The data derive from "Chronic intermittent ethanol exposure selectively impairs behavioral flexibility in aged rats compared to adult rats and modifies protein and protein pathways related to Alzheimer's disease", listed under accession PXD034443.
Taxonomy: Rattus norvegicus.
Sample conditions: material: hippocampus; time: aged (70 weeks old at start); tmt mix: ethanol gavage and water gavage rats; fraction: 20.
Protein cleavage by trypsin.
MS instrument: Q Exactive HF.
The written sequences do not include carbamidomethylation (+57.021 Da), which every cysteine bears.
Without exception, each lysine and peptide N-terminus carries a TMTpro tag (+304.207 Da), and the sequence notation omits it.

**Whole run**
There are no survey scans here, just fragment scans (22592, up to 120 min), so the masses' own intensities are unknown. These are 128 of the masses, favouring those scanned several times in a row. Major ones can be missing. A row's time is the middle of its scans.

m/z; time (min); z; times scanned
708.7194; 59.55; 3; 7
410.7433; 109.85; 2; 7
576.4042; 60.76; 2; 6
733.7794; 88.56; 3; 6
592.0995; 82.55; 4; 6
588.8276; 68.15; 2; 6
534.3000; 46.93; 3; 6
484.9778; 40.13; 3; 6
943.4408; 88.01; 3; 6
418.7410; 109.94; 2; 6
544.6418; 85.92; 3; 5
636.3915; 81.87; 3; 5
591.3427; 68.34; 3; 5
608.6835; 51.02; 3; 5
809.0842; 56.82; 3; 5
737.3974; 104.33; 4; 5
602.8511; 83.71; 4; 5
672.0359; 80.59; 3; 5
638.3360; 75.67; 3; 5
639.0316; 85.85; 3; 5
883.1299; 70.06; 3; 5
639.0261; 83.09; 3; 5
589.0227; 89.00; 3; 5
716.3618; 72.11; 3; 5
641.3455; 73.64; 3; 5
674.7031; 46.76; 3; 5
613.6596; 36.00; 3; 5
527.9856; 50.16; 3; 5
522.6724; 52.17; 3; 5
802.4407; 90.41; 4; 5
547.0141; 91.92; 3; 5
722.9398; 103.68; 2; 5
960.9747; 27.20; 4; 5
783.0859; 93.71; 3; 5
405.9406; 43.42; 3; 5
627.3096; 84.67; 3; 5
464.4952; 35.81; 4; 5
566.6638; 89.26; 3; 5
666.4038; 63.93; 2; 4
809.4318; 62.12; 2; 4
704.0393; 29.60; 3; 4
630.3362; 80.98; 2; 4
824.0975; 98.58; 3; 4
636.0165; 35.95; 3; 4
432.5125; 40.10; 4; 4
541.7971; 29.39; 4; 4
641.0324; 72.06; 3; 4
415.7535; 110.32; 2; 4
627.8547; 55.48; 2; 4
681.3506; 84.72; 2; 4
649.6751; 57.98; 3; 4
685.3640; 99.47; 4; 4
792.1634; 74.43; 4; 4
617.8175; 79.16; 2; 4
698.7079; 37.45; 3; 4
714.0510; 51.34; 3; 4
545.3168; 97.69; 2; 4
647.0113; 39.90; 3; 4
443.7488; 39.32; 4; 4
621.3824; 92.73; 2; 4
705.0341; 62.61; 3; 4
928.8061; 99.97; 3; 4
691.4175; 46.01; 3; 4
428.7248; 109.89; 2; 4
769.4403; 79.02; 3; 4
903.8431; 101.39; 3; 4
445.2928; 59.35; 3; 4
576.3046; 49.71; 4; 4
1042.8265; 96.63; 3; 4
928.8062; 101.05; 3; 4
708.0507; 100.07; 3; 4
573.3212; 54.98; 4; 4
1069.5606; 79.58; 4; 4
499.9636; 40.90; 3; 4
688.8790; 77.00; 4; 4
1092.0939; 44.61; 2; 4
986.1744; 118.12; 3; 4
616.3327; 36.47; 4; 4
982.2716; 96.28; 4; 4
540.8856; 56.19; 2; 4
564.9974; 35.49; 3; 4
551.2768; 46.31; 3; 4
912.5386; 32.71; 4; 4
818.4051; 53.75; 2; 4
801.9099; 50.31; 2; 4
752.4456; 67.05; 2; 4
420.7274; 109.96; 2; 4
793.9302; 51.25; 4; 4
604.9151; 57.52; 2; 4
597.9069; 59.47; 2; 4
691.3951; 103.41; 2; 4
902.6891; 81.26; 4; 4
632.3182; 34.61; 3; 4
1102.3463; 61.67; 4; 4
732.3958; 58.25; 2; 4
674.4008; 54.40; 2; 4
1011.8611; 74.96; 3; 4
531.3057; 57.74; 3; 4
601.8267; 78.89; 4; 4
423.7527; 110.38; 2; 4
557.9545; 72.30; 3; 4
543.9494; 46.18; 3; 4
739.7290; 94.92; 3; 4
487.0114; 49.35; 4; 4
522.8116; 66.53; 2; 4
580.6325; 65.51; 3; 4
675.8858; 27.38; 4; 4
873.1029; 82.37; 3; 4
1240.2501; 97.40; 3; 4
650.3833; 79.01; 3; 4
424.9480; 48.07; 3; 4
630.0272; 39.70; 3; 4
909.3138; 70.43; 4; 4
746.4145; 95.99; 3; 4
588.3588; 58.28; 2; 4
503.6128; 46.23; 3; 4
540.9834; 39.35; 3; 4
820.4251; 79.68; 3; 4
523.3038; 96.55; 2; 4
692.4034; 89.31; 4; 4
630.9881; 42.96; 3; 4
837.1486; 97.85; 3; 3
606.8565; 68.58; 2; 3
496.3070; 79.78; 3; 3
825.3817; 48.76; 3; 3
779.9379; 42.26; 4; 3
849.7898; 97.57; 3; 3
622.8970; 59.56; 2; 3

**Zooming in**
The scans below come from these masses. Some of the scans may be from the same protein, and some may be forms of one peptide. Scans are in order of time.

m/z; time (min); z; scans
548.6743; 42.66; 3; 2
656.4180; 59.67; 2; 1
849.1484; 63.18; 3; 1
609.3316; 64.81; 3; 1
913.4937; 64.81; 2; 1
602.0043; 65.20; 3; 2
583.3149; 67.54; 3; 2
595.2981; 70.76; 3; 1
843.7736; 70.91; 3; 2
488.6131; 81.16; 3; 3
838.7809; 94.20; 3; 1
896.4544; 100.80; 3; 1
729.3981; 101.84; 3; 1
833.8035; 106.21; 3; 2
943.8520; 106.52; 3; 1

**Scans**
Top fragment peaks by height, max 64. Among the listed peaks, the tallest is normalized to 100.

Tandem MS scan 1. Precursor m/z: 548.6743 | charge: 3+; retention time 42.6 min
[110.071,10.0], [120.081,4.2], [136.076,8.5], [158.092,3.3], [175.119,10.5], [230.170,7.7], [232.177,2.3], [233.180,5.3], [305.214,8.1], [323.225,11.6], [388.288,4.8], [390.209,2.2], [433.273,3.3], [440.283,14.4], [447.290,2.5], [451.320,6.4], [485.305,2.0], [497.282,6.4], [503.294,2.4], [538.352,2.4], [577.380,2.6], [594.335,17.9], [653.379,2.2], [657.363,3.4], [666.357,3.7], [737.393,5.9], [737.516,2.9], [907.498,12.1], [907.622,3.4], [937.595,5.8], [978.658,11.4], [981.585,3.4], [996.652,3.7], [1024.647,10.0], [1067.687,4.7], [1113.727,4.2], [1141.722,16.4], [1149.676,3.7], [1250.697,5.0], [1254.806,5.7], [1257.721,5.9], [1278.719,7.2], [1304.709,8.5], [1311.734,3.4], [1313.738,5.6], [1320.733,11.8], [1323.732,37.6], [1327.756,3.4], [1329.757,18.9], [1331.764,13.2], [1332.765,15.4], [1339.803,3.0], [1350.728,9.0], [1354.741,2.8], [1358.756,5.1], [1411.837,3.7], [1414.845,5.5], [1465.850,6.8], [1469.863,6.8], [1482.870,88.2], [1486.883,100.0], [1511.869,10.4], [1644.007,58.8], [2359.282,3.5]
Possible peptides: {"KGLAYIQSR": "high, 90%"}
Peak assignments: 136.076 is imm. Y, 158.092 is y1-NH3, 175.119 is y1, 305.214 is cleaved tag, 390.209 is y3, 503.294 is y4, 666.357 is y5, 737.393 is y6, 737.516 is b1, 907.498 is y8, 907.622 is b3, 978.658 is b4, 1113.727 is a5, 1141.722 is b5, 1254.806 is b6, 1644.007 is parent

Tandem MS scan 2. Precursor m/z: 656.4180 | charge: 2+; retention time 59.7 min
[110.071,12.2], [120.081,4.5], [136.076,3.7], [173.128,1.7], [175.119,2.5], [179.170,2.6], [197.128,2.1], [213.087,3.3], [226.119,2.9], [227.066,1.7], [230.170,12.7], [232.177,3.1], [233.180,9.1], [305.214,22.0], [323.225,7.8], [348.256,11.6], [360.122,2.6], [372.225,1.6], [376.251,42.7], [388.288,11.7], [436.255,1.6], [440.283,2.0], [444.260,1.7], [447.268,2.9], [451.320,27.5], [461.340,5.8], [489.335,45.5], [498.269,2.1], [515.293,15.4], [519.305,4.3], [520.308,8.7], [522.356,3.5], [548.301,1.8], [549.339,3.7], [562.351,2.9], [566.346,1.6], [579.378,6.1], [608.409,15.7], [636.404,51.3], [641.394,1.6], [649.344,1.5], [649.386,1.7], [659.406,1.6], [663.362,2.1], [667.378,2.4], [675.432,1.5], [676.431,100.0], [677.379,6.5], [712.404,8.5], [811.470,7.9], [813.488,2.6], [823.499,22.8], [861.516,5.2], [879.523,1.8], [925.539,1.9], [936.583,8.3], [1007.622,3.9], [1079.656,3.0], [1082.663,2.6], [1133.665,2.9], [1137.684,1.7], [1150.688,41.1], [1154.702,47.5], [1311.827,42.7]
Possible peptides: {"AIMLGAK": "moderate, 70%", "another sequence or form": "very low, 30%"}
Peak assignments: 305.214 is cleaved tag, 348.256 is a1, 376.251 is b1, 451.320 is y1, 461.340 is a2, 489.335 is b2, 522.356 is y2, 562.351 is y3-NH3, 579.378 is y3, 675.432 is y4-NH3, 823.499 is y5, 861.516 is b6, 936.583 is y6, 1311.827 is parent

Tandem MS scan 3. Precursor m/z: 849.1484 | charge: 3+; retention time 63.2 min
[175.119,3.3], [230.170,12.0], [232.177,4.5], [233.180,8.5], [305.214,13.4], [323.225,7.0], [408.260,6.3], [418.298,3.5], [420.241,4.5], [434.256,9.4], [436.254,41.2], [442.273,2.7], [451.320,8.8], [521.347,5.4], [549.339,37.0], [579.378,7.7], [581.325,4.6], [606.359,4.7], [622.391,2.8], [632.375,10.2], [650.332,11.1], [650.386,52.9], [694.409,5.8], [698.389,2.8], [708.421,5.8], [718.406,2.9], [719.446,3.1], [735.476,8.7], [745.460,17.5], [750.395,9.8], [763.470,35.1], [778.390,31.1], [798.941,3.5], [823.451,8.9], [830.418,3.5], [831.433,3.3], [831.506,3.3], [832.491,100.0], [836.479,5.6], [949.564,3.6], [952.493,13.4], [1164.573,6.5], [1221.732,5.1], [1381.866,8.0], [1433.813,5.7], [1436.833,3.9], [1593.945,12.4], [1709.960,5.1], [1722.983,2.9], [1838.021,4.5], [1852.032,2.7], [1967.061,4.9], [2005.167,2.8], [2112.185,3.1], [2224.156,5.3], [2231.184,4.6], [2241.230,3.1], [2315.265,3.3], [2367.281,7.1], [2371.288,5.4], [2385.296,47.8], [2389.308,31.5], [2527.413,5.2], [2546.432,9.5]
Possible peptides: {"EFLEEPDKLQEGAK": "very high, 99%"}
Peak assignments: 305.214 is cleaved tag, 434.256 is b1, 451.320 is y1, 579.378 is y3, 581.325 is b2, 694.409 is b3, 708.421 is y4, 798.941 is b8++, 823.451 is b4, 836.479 is y5, 949.564 is y6, 952.493 is b5, 1164.573 is b7, 1381.866 is y7, 1593.945 is y9, 1709.960 is b9, 1722.983 is y10, 1838.021 is b10, 1852.032 is y11, 1967.061 is b11, 2112.185 is y13

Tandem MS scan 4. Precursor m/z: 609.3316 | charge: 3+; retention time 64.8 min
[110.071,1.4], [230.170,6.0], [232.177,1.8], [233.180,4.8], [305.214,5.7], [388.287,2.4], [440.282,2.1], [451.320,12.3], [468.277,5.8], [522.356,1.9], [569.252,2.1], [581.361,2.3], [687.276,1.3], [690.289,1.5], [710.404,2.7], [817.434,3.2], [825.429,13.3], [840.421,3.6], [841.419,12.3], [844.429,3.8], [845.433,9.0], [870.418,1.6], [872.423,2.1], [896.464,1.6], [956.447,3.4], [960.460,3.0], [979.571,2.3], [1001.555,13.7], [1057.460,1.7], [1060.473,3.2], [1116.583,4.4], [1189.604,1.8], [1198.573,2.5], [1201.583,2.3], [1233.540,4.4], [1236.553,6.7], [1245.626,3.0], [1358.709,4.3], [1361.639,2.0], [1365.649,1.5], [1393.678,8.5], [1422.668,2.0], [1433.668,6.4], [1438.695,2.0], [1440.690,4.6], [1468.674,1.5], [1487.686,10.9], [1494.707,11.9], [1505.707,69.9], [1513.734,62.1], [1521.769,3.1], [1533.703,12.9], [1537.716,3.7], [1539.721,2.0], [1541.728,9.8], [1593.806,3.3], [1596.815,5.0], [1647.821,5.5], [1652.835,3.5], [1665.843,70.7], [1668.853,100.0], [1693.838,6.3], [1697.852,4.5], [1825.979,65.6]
Possible peptides: {"YIEDAIGESAK, carrying a sodium ion in place of a proton (+21.982 Da) at an undetermined site": "low, 40%", "another sequence or form": "low, 60%"}
Peak assignments: 305.214 is cleaved tag, 440.282 is a1, 451.320 is y1, 468.277 is b1, 522.356 is y2, 581.361 is b2, 710.404 is b3, 817.434 is y5, 825.429 is b4, 896.464 is b5, 1001.555 is y7, 1116.583 is y8, 1245.626 is y9, 1358.709 is y10, 1825.979 is parent

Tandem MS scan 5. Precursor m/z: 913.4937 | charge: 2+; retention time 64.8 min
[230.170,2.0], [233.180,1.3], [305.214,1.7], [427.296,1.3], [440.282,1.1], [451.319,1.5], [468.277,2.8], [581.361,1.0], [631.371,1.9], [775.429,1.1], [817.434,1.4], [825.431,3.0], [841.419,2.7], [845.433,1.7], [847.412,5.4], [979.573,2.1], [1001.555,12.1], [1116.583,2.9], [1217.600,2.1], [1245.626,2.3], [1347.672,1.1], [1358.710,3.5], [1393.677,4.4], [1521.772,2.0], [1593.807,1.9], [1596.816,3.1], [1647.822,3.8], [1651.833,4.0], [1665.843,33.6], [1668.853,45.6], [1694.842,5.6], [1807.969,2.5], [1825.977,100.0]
Possible peptides: {"YIEDAIGESAK, carrying a sodium ion in place of a proton (+21.982 Da) at an undetermined site": "low, 40%", "another sequence or form": "low, 60%"}
Peak assignments: 305.214 is cleaved tag, 440.282 is a1, 451.319 is y1, 468.277 is b1, 581.361 is b2, 817.434 is y5, 825.431 is b4, 1001.555 is y7, 1116.583 is y8, 1217.600 is b8, 1245.626 is y9, 1358.710 is y10, 1825.977 is parent

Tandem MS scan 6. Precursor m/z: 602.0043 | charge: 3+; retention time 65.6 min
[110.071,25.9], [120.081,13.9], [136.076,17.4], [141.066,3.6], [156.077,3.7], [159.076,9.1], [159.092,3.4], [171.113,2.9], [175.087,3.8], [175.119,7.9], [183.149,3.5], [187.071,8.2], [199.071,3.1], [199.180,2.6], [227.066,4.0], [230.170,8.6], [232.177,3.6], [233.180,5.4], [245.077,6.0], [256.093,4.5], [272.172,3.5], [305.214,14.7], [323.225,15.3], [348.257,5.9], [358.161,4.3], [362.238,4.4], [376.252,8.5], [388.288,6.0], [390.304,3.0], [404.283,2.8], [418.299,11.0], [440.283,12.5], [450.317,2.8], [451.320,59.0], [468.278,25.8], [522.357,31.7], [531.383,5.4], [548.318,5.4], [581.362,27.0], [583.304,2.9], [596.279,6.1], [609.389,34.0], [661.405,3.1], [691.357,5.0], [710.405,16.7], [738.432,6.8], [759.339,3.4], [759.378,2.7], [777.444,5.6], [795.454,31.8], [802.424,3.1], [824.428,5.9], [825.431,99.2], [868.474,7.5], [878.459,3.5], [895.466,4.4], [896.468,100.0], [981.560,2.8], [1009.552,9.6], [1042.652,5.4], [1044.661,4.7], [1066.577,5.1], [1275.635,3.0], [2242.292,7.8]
Possible peptides: {"YIEDAIGESAK": "very high, 99%"}
Peak assignments: 136.076 is imm. Y, 141.066 is int(SA-H2O), 159.076 is int(SA), 171.113 is int(IG), 187.071 is int(DA), 227.066 is int(ED-H2O), 245.077 is int(ED), 305.214 is cleaved tag, 358.161 is int(IED), 440.283 is a1, 451.320 is y1, 468.278 is b1, 522.357 is y2, 581.362 is b2, 609.389 is y3, 710.405 is b3, 738.432 is y4, 777.444 is y5-H2O, 795.454 is y5, 825.431 is b4, 868.474 is a5, 878.459 is b5-H2O, 896.468 is b5, 981.560 is a6, 1009.552 is b6, 1066.577 is b7

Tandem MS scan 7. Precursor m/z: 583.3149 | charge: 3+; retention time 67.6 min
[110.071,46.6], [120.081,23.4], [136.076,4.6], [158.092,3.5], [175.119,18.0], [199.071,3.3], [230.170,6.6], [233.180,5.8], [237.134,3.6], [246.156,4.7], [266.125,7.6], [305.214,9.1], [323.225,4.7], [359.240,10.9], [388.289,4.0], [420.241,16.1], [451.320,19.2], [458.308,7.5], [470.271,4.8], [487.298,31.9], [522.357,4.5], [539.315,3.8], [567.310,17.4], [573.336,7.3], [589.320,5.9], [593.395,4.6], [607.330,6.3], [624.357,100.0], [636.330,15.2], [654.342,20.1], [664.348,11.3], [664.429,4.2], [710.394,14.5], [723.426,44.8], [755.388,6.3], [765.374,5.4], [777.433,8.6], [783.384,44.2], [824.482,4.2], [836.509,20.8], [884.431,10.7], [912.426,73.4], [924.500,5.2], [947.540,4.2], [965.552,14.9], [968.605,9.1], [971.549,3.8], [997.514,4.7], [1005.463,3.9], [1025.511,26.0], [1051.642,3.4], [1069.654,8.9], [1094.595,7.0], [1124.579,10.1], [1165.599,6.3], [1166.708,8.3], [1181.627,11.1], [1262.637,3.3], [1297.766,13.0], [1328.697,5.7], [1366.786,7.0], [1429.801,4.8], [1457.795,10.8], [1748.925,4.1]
Possible peptides: {"DFSEELVHQLAR": "very high, 99%"}
Peak assignments: 110.071 is imm. H, 120.081 is imm. F, 158.092 is y1-NH3, 175.119 is y1, 237.134 is int(VH), 246.156 is y2, 266.125 is int(HQ), 305.214 is cleaved tag, 359.240 is y3, 420.241 is b1, 470.271 is y4-NH3, 487.298 is y4, 539.315 is a2, 567.310 is b2, 607.330 is y5-NH3, 624.357 is y5, 636.330 is b3-H2O, 654.342 is b3, 723.426 is y6, 755.388 is a4, 765.374 is b4-H2O, 783.384 is b4, 836.509 is y7, 884.431 is a5, 912.426 is b5, 947.540 is y8-H2O, 965.552 is y8, 997.514 is a6, 1025.511 is b6, 1094.595 is y9, 1124.579 is b7, 1181.627 is y10, 1328.697 is y11
Further peaks fit a co-eluting peptide: EETIFLHDGLIR (3+), giving 458.308 is y4, 573.336 is y5, 664.348 is b3, 710.394 is y6, 777.433 is b4, 924.500 is b5

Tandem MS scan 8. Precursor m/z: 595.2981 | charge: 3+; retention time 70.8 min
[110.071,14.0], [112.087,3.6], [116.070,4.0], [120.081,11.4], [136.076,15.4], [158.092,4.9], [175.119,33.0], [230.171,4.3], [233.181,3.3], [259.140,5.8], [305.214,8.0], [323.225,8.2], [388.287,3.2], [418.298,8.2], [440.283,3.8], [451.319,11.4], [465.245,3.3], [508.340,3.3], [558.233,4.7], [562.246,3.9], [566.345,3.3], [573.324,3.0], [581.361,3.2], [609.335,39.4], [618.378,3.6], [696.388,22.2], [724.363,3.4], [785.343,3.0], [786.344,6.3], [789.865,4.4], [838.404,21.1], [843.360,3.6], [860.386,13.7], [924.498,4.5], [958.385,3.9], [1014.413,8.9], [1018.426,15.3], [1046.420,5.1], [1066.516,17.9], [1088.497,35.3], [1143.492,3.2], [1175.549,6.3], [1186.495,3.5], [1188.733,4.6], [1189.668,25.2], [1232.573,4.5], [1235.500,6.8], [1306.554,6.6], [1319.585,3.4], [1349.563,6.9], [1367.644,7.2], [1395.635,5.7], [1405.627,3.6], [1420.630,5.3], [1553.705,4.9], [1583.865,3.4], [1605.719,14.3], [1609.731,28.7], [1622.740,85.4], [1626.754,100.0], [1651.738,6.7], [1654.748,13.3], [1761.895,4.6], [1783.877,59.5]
Possible peptides: {"LYDLDNDGYITR plus a sodium ion in place of a proton (+21.982 Da), site not determined": "high, 90%"}
Peak assignments: 112.087 is imm. R-NH3, 136.076 is imm. Y, 158.092 is y1-NH3, 175.119 is y1, 259.140 is y2-NH3, 305.214 is cleaved tag, 418.298 is b1, 581.361 is b2, 609.335 is y5, 696.388 is b3, 724.363 is y6, 838.404 is y7, 958.385 is y8-NH3, 1088.497 is y9, 1175.549 is b7, 1186.495 is y10-NH3, 1232.573 is b8, 1349.563 is y11-NH3, 1367.644 is a9, 1395.635 is b9, 1783.877 is parent

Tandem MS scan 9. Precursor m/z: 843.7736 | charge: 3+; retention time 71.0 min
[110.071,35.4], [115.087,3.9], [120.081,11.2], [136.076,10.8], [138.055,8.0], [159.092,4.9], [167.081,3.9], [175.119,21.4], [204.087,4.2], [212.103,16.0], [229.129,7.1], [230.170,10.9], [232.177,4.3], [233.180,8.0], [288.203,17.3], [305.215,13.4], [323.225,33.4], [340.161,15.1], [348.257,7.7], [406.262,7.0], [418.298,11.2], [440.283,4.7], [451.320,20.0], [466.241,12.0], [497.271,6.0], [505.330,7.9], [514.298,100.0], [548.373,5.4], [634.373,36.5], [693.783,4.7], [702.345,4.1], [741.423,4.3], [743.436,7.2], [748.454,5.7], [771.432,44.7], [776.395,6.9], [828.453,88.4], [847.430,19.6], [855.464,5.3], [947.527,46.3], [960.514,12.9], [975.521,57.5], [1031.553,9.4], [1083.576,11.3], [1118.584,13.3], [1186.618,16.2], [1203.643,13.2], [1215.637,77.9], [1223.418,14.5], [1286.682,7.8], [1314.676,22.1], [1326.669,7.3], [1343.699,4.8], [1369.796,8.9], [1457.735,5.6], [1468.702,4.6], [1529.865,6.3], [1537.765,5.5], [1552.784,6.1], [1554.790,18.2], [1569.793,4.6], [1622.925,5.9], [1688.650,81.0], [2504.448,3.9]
Possible peptides: {"TVEHGFPNQPSALAFDPELR": "very high, 99%"}
Peak assignments: 110.071 is imm. H, 120.081 is imm. F, 175.119 is y1, 212.103 is int(PN), 288.203 is y2, 305.215 is cleaved tag, 340.161 is int(PNQ), 406.262 is b1, 497.271 is y4-NH3, 505.330 is b2, 514.298 is y4, 634.373 is b3, 743.436 is a4, 771.432 is b4, 776.395 is y6, 828.453 is b5, 847.430 is y7, 947.527 is a6, 960.514 is y8, 975.521 is b6, 1031.553 is y9, 1118.584 is y10, 1186.618 is b8, 1215.637 is y11, 1286.682 is a9, 1314.676 is b9, 1326.669 is y12-NH3, 1343.699 is y12, 1457.735 is y13, 1537.765 is y14-NH3, 1552.784 is b12-NH3, 1554.790 is y14, 1569.793 is b12

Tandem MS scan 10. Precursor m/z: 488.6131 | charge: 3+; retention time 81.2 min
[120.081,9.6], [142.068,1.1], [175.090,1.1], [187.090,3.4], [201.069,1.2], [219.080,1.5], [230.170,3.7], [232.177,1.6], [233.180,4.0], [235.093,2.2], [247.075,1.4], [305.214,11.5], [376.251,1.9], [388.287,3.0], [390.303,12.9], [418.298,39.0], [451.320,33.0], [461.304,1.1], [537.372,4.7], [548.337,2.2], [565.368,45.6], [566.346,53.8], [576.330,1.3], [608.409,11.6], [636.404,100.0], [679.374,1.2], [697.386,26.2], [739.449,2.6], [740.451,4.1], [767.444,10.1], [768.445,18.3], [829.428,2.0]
Possible peptides: {"IFAMMDK": "very high, 99%"}
Peak assignments: 120.081 is imm. F, 219.080 is int(MD-CO), 247.075 is int(MD), 305.214 is cleaved tag, 390.303 is a1, 418.298 is b1, 451.320 is y1, 537.372 is a2, 548.337 is y2-H2O, 565.368 is b2, 566.346 is y2, 608.409 is a3, 636.404 is b3, 679.374 is y3-H2O, 697.386 is y3, 739.449 is a4, 767.444 is b4

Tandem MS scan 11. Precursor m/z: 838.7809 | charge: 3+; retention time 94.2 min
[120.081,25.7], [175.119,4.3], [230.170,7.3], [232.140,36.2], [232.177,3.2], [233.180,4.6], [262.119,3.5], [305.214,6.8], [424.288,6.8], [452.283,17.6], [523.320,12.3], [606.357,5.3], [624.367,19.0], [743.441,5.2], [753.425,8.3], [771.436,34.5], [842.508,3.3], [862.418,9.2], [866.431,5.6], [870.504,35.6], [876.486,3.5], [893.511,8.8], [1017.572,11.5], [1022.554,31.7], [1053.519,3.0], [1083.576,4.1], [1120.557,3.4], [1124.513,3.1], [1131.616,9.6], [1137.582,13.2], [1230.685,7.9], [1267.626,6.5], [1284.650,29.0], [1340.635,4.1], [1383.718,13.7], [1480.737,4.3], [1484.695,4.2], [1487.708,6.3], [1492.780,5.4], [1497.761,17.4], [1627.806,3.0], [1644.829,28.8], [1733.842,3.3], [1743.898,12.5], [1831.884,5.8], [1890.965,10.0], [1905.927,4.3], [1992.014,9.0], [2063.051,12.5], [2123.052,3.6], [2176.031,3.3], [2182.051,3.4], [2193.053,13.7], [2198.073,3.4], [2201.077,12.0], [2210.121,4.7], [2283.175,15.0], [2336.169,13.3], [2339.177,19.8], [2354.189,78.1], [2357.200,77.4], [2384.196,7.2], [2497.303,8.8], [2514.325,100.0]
Possible peptides: {"FATFVFNVFDENKDGR": "very high, 99%"}
Peak assignments: 120.081 is imm. F, 175.119 is y1, 232.140 is y2, 262.119 is int(FN), 305.214 is cleaved tag, 424.288 is a1, 452.283 is b1, 523.320 is b2, 606.357 is b3-H2O, 624.367 is b3, 743.441 is a4, 753.425 is b4-H2O, 771.436 is b4, 842.508 is a5, 870.504 is b5, 876.486 is y5-NH3, 893.511 is y5, 1017.572 is b6, 1022.554 is y6, 1120.557 is y7-NH3, 1131.616 is b7, 1137.582 is y7, 1230.685 is b8, 1267.626 is y8-NH3, 1284.650 is y8, 1383.718 is y9, 1480.737 is y10-NH3, 1492.780 is b10, 1497.761 is y10, 1627.806 is y11-NH3, 1644.829 is y11, 1743.898 is y12, 1890.965 is y13, 1992.014 is y14, 2063.051 is y15, 2283.175 is b14, 2514.325 is parent

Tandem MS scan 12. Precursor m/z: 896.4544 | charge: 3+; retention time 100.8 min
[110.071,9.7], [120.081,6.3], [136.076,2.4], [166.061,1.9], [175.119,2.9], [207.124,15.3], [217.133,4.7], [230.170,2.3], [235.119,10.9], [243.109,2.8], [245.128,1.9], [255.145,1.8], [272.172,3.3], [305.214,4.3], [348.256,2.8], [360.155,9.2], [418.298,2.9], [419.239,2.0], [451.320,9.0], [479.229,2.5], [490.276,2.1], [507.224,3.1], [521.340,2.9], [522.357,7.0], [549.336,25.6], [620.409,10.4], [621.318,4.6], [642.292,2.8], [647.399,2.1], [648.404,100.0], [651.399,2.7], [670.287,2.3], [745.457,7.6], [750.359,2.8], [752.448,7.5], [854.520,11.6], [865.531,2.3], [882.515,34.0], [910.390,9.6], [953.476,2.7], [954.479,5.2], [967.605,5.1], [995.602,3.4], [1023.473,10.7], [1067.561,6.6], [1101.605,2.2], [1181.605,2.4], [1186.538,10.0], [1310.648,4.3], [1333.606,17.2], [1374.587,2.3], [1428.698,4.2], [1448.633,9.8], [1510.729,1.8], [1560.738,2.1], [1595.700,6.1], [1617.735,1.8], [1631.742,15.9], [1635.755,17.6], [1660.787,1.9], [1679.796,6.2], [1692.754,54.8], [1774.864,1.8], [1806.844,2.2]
Possible peptides: {"PFVPHIPFDFYLCEMAFPR": "very high, 99%"}
Peak assignments: 110.071 is imm. H, 120.081 is imm. F, 136.076 is imm. Y, 175.119 is y1, 207.124 is int(PH-CO), 217.133 is int(PF-CO), 235.119 is int(PH), 245.128 is int(PF), 255.145 is y2-NH3, 272.172 is y2, 305.214 is cleaved tag, 360.155 is int(PFD), 419.239 is y3, 490.276 is y4, 507.224 is int(PFDF), 521.340 is a2, 549.336 is b2, 620.409 is a3, 621.318 is y5, 648.404 is b3, 670.287 is int(PFDFY), 745.457 is b4, 750.359 is y6, 854.520 is a5, 882.515 is b5, 910.390 is y7, 967.605 is a6, 995.602 is b6, 1023.473 is y8, 1186.538 is y9, 1333.606 is y10, 1448.633 is y11, 1595.700 is y12, 1692.754 is y13

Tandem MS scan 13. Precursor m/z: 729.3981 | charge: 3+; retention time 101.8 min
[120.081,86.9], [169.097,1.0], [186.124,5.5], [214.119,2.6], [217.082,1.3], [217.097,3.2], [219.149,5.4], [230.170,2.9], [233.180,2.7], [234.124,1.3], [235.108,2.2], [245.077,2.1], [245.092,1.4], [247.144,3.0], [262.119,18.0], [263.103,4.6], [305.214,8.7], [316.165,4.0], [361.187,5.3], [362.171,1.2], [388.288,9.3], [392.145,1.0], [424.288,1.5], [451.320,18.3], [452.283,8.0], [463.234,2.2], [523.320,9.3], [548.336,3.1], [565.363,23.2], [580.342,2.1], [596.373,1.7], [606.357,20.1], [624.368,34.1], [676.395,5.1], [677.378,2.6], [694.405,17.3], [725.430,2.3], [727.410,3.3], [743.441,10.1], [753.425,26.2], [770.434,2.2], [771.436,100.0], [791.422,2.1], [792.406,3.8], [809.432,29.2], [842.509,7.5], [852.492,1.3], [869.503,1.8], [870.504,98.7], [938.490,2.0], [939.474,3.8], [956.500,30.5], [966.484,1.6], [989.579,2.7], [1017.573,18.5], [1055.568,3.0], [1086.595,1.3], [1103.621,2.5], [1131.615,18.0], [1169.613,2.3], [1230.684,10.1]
Relative to scan 11, this peptide measures about 328.15 Da lighter. Recurring here: scan 11's b1, b2, b3, b4, b5, b6, b7 and b8. Moved by the same mass: scan 11's y5 to 565.363 (y2 here), y6 to 694.405 (y3 here), y7 to 809.432 (y4 here), y8 to 956.500 (y5 here), y9 to 1055.568 (y6 here).
Possible peptides: {"FATFVFNVFDENK": "very high, 99%"}
Peak assignments: 120.081 is imm. F, 186.124 is int(NV-CO), 214.119 is int(NV), 217.082 is int(DE-CO), 219.149 is int(FV-CO), 234.124 is int(FN-CO), 235.108 is int(FD-CO), 245.077 is int(DE), 247.144 is int(FV), 262.119 is int(FN), 263.103 is int(FD), 305.214 is cleaved tag, 361.187 is int(VFN), 362.171 is int(VFD), 392.145 is int(FDE), 424.288 is a1, 451.320 is y1, 452.283 is b1, 523.320 is b2, 548.336 is y2-NH3, 565.363 is y2, 596.373 is a3, 606.357 is b3-H2O, 624.368 is b3, 676.395 is y3-H2O, 677.378 is y3-NH3, 694.405 is y3, 743.441 is a4, 753.425 is b4-H2O, 771.436 is b4, 791.422 is y4-H2O, 792.406 is y4-NH3, 809.432 is y4, 842.509 is a5, 852.492 is b5-H2O, 870.504 is b5, 938.490 is y5-H2O, 939.474 is y5-NH3, 956.500 is y5, 989.579 is a6, 1017.573 is b6, 1055.568 is y6, 1103.621 is a7, 1131.615 is b7, 1169.613 is y7, 1230.684 is b8

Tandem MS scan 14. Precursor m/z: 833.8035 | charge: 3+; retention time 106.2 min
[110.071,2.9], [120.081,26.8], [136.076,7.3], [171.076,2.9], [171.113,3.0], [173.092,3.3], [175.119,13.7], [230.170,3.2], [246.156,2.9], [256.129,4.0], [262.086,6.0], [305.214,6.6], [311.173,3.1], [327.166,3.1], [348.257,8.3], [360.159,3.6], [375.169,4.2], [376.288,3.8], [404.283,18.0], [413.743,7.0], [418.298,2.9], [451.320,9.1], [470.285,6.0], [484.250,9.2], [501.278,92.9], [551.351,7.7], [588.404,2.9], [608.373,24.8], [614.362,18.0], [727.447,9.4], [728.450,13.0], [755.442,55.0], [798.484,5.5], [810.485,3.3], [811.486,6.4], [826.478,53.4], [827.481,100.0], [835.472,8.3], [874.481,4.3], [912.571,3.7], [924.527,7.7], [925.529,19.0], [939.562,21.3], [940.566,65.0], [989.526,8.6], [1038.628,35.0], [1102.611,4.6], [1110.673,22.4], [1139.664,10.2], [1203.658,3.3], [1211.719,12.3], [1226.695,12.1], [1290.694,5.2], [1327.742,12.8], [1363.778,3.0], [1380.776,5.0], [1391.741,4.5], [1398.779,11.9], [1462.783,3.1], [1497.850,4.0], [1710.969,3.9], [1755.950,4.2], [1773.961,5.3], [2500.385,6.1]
Possible peptides: {"VFGFAIVATSTLNM(+15.99)LIPSAAR": "very high, 99%"}
Peak assignments: 120.081 is imm. F, 171.113 is int(VA), 173.092 is int(AT), 175.119 is y1, 246.156 is y2, 256.129 is int(PSA), 262.086 is int(NM(+15.99)), 305.214 is cleaved tag, 327.166 is int(PSAA), 375.169 is int(LNM(+15.99)), 376.288 is a1, 404.283 is b1, 484.250 is y5-NH3, 501.278 is y5, 551.351 is b2, 608.373 is b3, 614.362 is y6, 727.447 is y7, 755.442 is b4, 798.484 is a5, 810.485 is y8-CH4SO, 826.478 is b5, 874.481 is y8, 924.527 is y9-CH4SO, 939.562 is b6, 1038.628 is b7, 1380.776 is b11-H2O

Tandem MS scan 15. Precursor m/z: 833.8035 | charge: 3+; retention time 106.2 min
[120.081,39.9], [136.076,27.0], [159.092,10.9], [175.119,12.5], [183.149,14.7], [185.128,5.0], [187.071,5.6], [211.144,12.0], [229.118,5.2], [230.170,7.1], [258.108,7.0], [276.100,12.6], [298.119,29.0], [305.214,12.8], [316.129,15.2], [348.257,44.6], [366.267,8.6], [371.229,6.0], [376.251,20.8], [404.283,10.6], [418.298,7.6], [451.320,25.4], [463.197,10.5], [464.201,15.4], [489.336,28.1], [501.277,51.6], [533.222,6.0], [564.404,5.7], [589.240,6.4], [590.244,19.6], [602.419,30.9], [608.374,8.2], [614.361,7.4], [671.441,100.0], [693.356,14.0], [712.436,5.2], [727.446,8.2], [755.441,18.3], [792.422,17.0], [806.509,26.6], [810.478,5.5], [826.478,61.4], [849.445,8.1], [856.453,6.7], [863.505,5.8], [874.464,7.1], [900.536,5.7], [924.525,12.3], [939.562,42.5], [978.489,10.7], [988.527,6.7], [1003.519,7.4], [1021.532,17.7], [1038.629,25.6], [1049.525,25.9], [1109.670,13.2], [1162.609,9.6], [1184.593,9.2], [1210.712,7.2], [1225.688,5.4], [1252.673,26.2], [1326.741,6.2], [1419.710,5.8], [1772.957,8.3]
Same precursor as scan 14 and at about the same time. Shared peaks include scan 14's b4, b5, b6, b7, y1, y5, y6 and y7.
Possible peptides: {"VFGFAIVATSTLNM(+15.99)LIPSAAR": "very high, 99%"}
Peak assignments: 120.081 is imm. F, 175.119 is y1, 305.214 is cleaved tag, 404.283 is b1, 501.277 is y5, 608.374 is b3, 614.361 is y6, 727.446 is y7, 755.441 is b4, 810.478 is y8-CH4SO, 826.478 is b5, 924.525 is y9-CH4SO, 939.562 is b6, 988.527 is y9, 1038.629 is b7, 1109.670 is b8, 1210.712 is b9, 1225.688 is y12-CH4SO, 1326.741 is y13-CH4SO, 1772.957 is b14

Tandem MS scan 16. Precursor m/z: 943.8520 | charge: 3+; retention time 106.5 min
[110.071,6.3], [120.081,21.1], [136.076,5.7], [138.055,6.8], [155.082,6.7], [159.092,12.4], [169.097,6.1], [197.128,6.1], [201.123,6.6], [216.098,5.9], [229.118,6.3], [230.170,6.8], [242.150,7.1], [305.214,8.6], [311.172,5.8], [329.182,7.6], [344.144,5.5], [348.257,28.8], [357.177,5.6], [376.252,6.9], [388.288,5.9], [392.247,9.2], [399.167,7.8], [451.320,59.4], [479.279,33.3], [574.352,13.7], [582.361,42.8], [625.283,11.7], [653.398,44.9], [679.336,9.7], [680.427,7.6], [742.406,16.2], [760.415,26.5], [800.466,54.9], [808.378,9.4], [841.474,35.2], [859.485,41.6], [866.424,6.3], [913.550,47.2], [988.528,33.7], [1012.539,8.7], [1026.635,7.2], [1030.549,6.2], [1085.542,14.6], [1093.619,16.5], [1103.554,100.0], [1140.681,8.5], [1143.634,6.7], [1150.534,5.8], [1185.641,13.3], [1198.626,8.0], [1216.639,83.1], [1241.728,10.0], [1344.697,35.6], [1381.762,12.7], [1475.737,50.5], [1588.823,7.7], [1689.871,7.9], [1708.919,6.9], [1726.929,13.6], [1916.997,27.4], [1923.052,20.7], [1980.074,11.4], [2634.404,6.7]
Possible peptides: {"SSPPSVEDLQMLTNILFAMK": "very high, 99%"}
Peak assignments: 120.081 is imm. F, 201.123 is int(VE-CO), 216.098 is int(TN), 229.118 is int(VE), 242.150 is int(LQ), 305.214 is cleaved tag, 311.172 is int(LTN-H2O), 329.182 is int(LTN), 344.144 is int(VED), 357.177 is int(DLQ), 392.247 is b1, 451.320 is y1, 479.279 is b2, 582.361 is y2, 625.283 is int(PPSVED), 653.398 is y3, 742.406 is b5-H2O, 760.415 is b5, 800.466 is y4, 841.474 is b6-H2O, 859.485 is b6, 913.550 is y5, 988.528 is b7, 1026.635 is y6, 1085.542 is b8-H2O, 1103.554 is b8, 1140.681 is y7, 1198.626 is b9-H2O, 1216.639 is b9, 1241.728 is y8, 1344.697 is b10, 1475.737 is b11, 1588.823 is b12, 1689.871 is b13, 1916.997 is b15

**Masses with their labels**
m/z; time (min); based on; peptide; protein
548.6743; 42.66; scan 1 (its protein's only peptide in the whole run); KGLAYIQSR; Tbc1d23 (rests on one peptide)
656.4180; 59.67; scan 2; AIMLGAK (uncertain); -
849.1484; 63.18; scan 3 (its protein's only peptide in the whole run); EFLEEPDKLQEGAK; Obi1 (rests on one peptide)
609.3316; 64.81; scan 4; YIEDAIGESAK, carrying a sodium ion in place of a proton (+21.982 Da) at an undetermined site (only a guess); Slc17a7, if the peptide is right
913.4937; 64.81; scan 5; YIEDAIGESAK, carrying a sodium ion in place of a proton (+21.982 Da) at an undetermined site (only a guess); Slc17a7, if the peptide is right
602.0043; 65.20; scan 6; YIEDAIGESAK; Slc17a7
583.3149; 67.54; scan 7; DFSEELVHQLAR; Fez1
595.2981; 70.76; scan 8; LYDLDNDGYITR + a sodium ion in place of a proton (+21.982 Da) (site open); Ncs1
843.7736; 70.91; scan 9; TVEHGFPNQPSALAFDPELR; Llgl1
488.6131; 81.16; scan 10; IFAMMDK; Ncs1
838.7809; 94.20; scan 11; FATFVFNVFDENKDGR; Ncs1
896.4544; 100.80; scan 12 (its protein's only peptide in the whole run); PFVPHIPFDFYLCEMAFPR; Ilf2 (rests on one peptide)
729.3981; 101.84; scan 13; FATFVFNVFDENK; Ncs1
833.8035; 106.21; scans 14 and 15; VFGFAIVATSTLNM(+15.99)LIPSAAR; Slc17a7
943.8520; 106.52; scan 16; SSPPSVEDLQMLTNILFAMK; Fez1

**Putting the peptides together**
- Scans 6, 14 and 15: 2 peptides of Vesicular glutamate transporter 1 (Slc17a7, Q62634). These scans cover residues 146-166 and 273-283 of its 560 residues. Scans 4 and 5 may belong here too.
- Scans 7 and 16: 2 peptides of Fasciculation and elongation protein zeta-1 (Fez1, P97577). These scans cover residues 246-257 and 353-372 of its 393 residues.
- Scans 8, 10, 11 and 13: 4 peptides of Neuronal calcium sensor 1 (Ncs1, P62168). These scans cover residues 64-79, 107-118 and 152-158 of its 190 residues.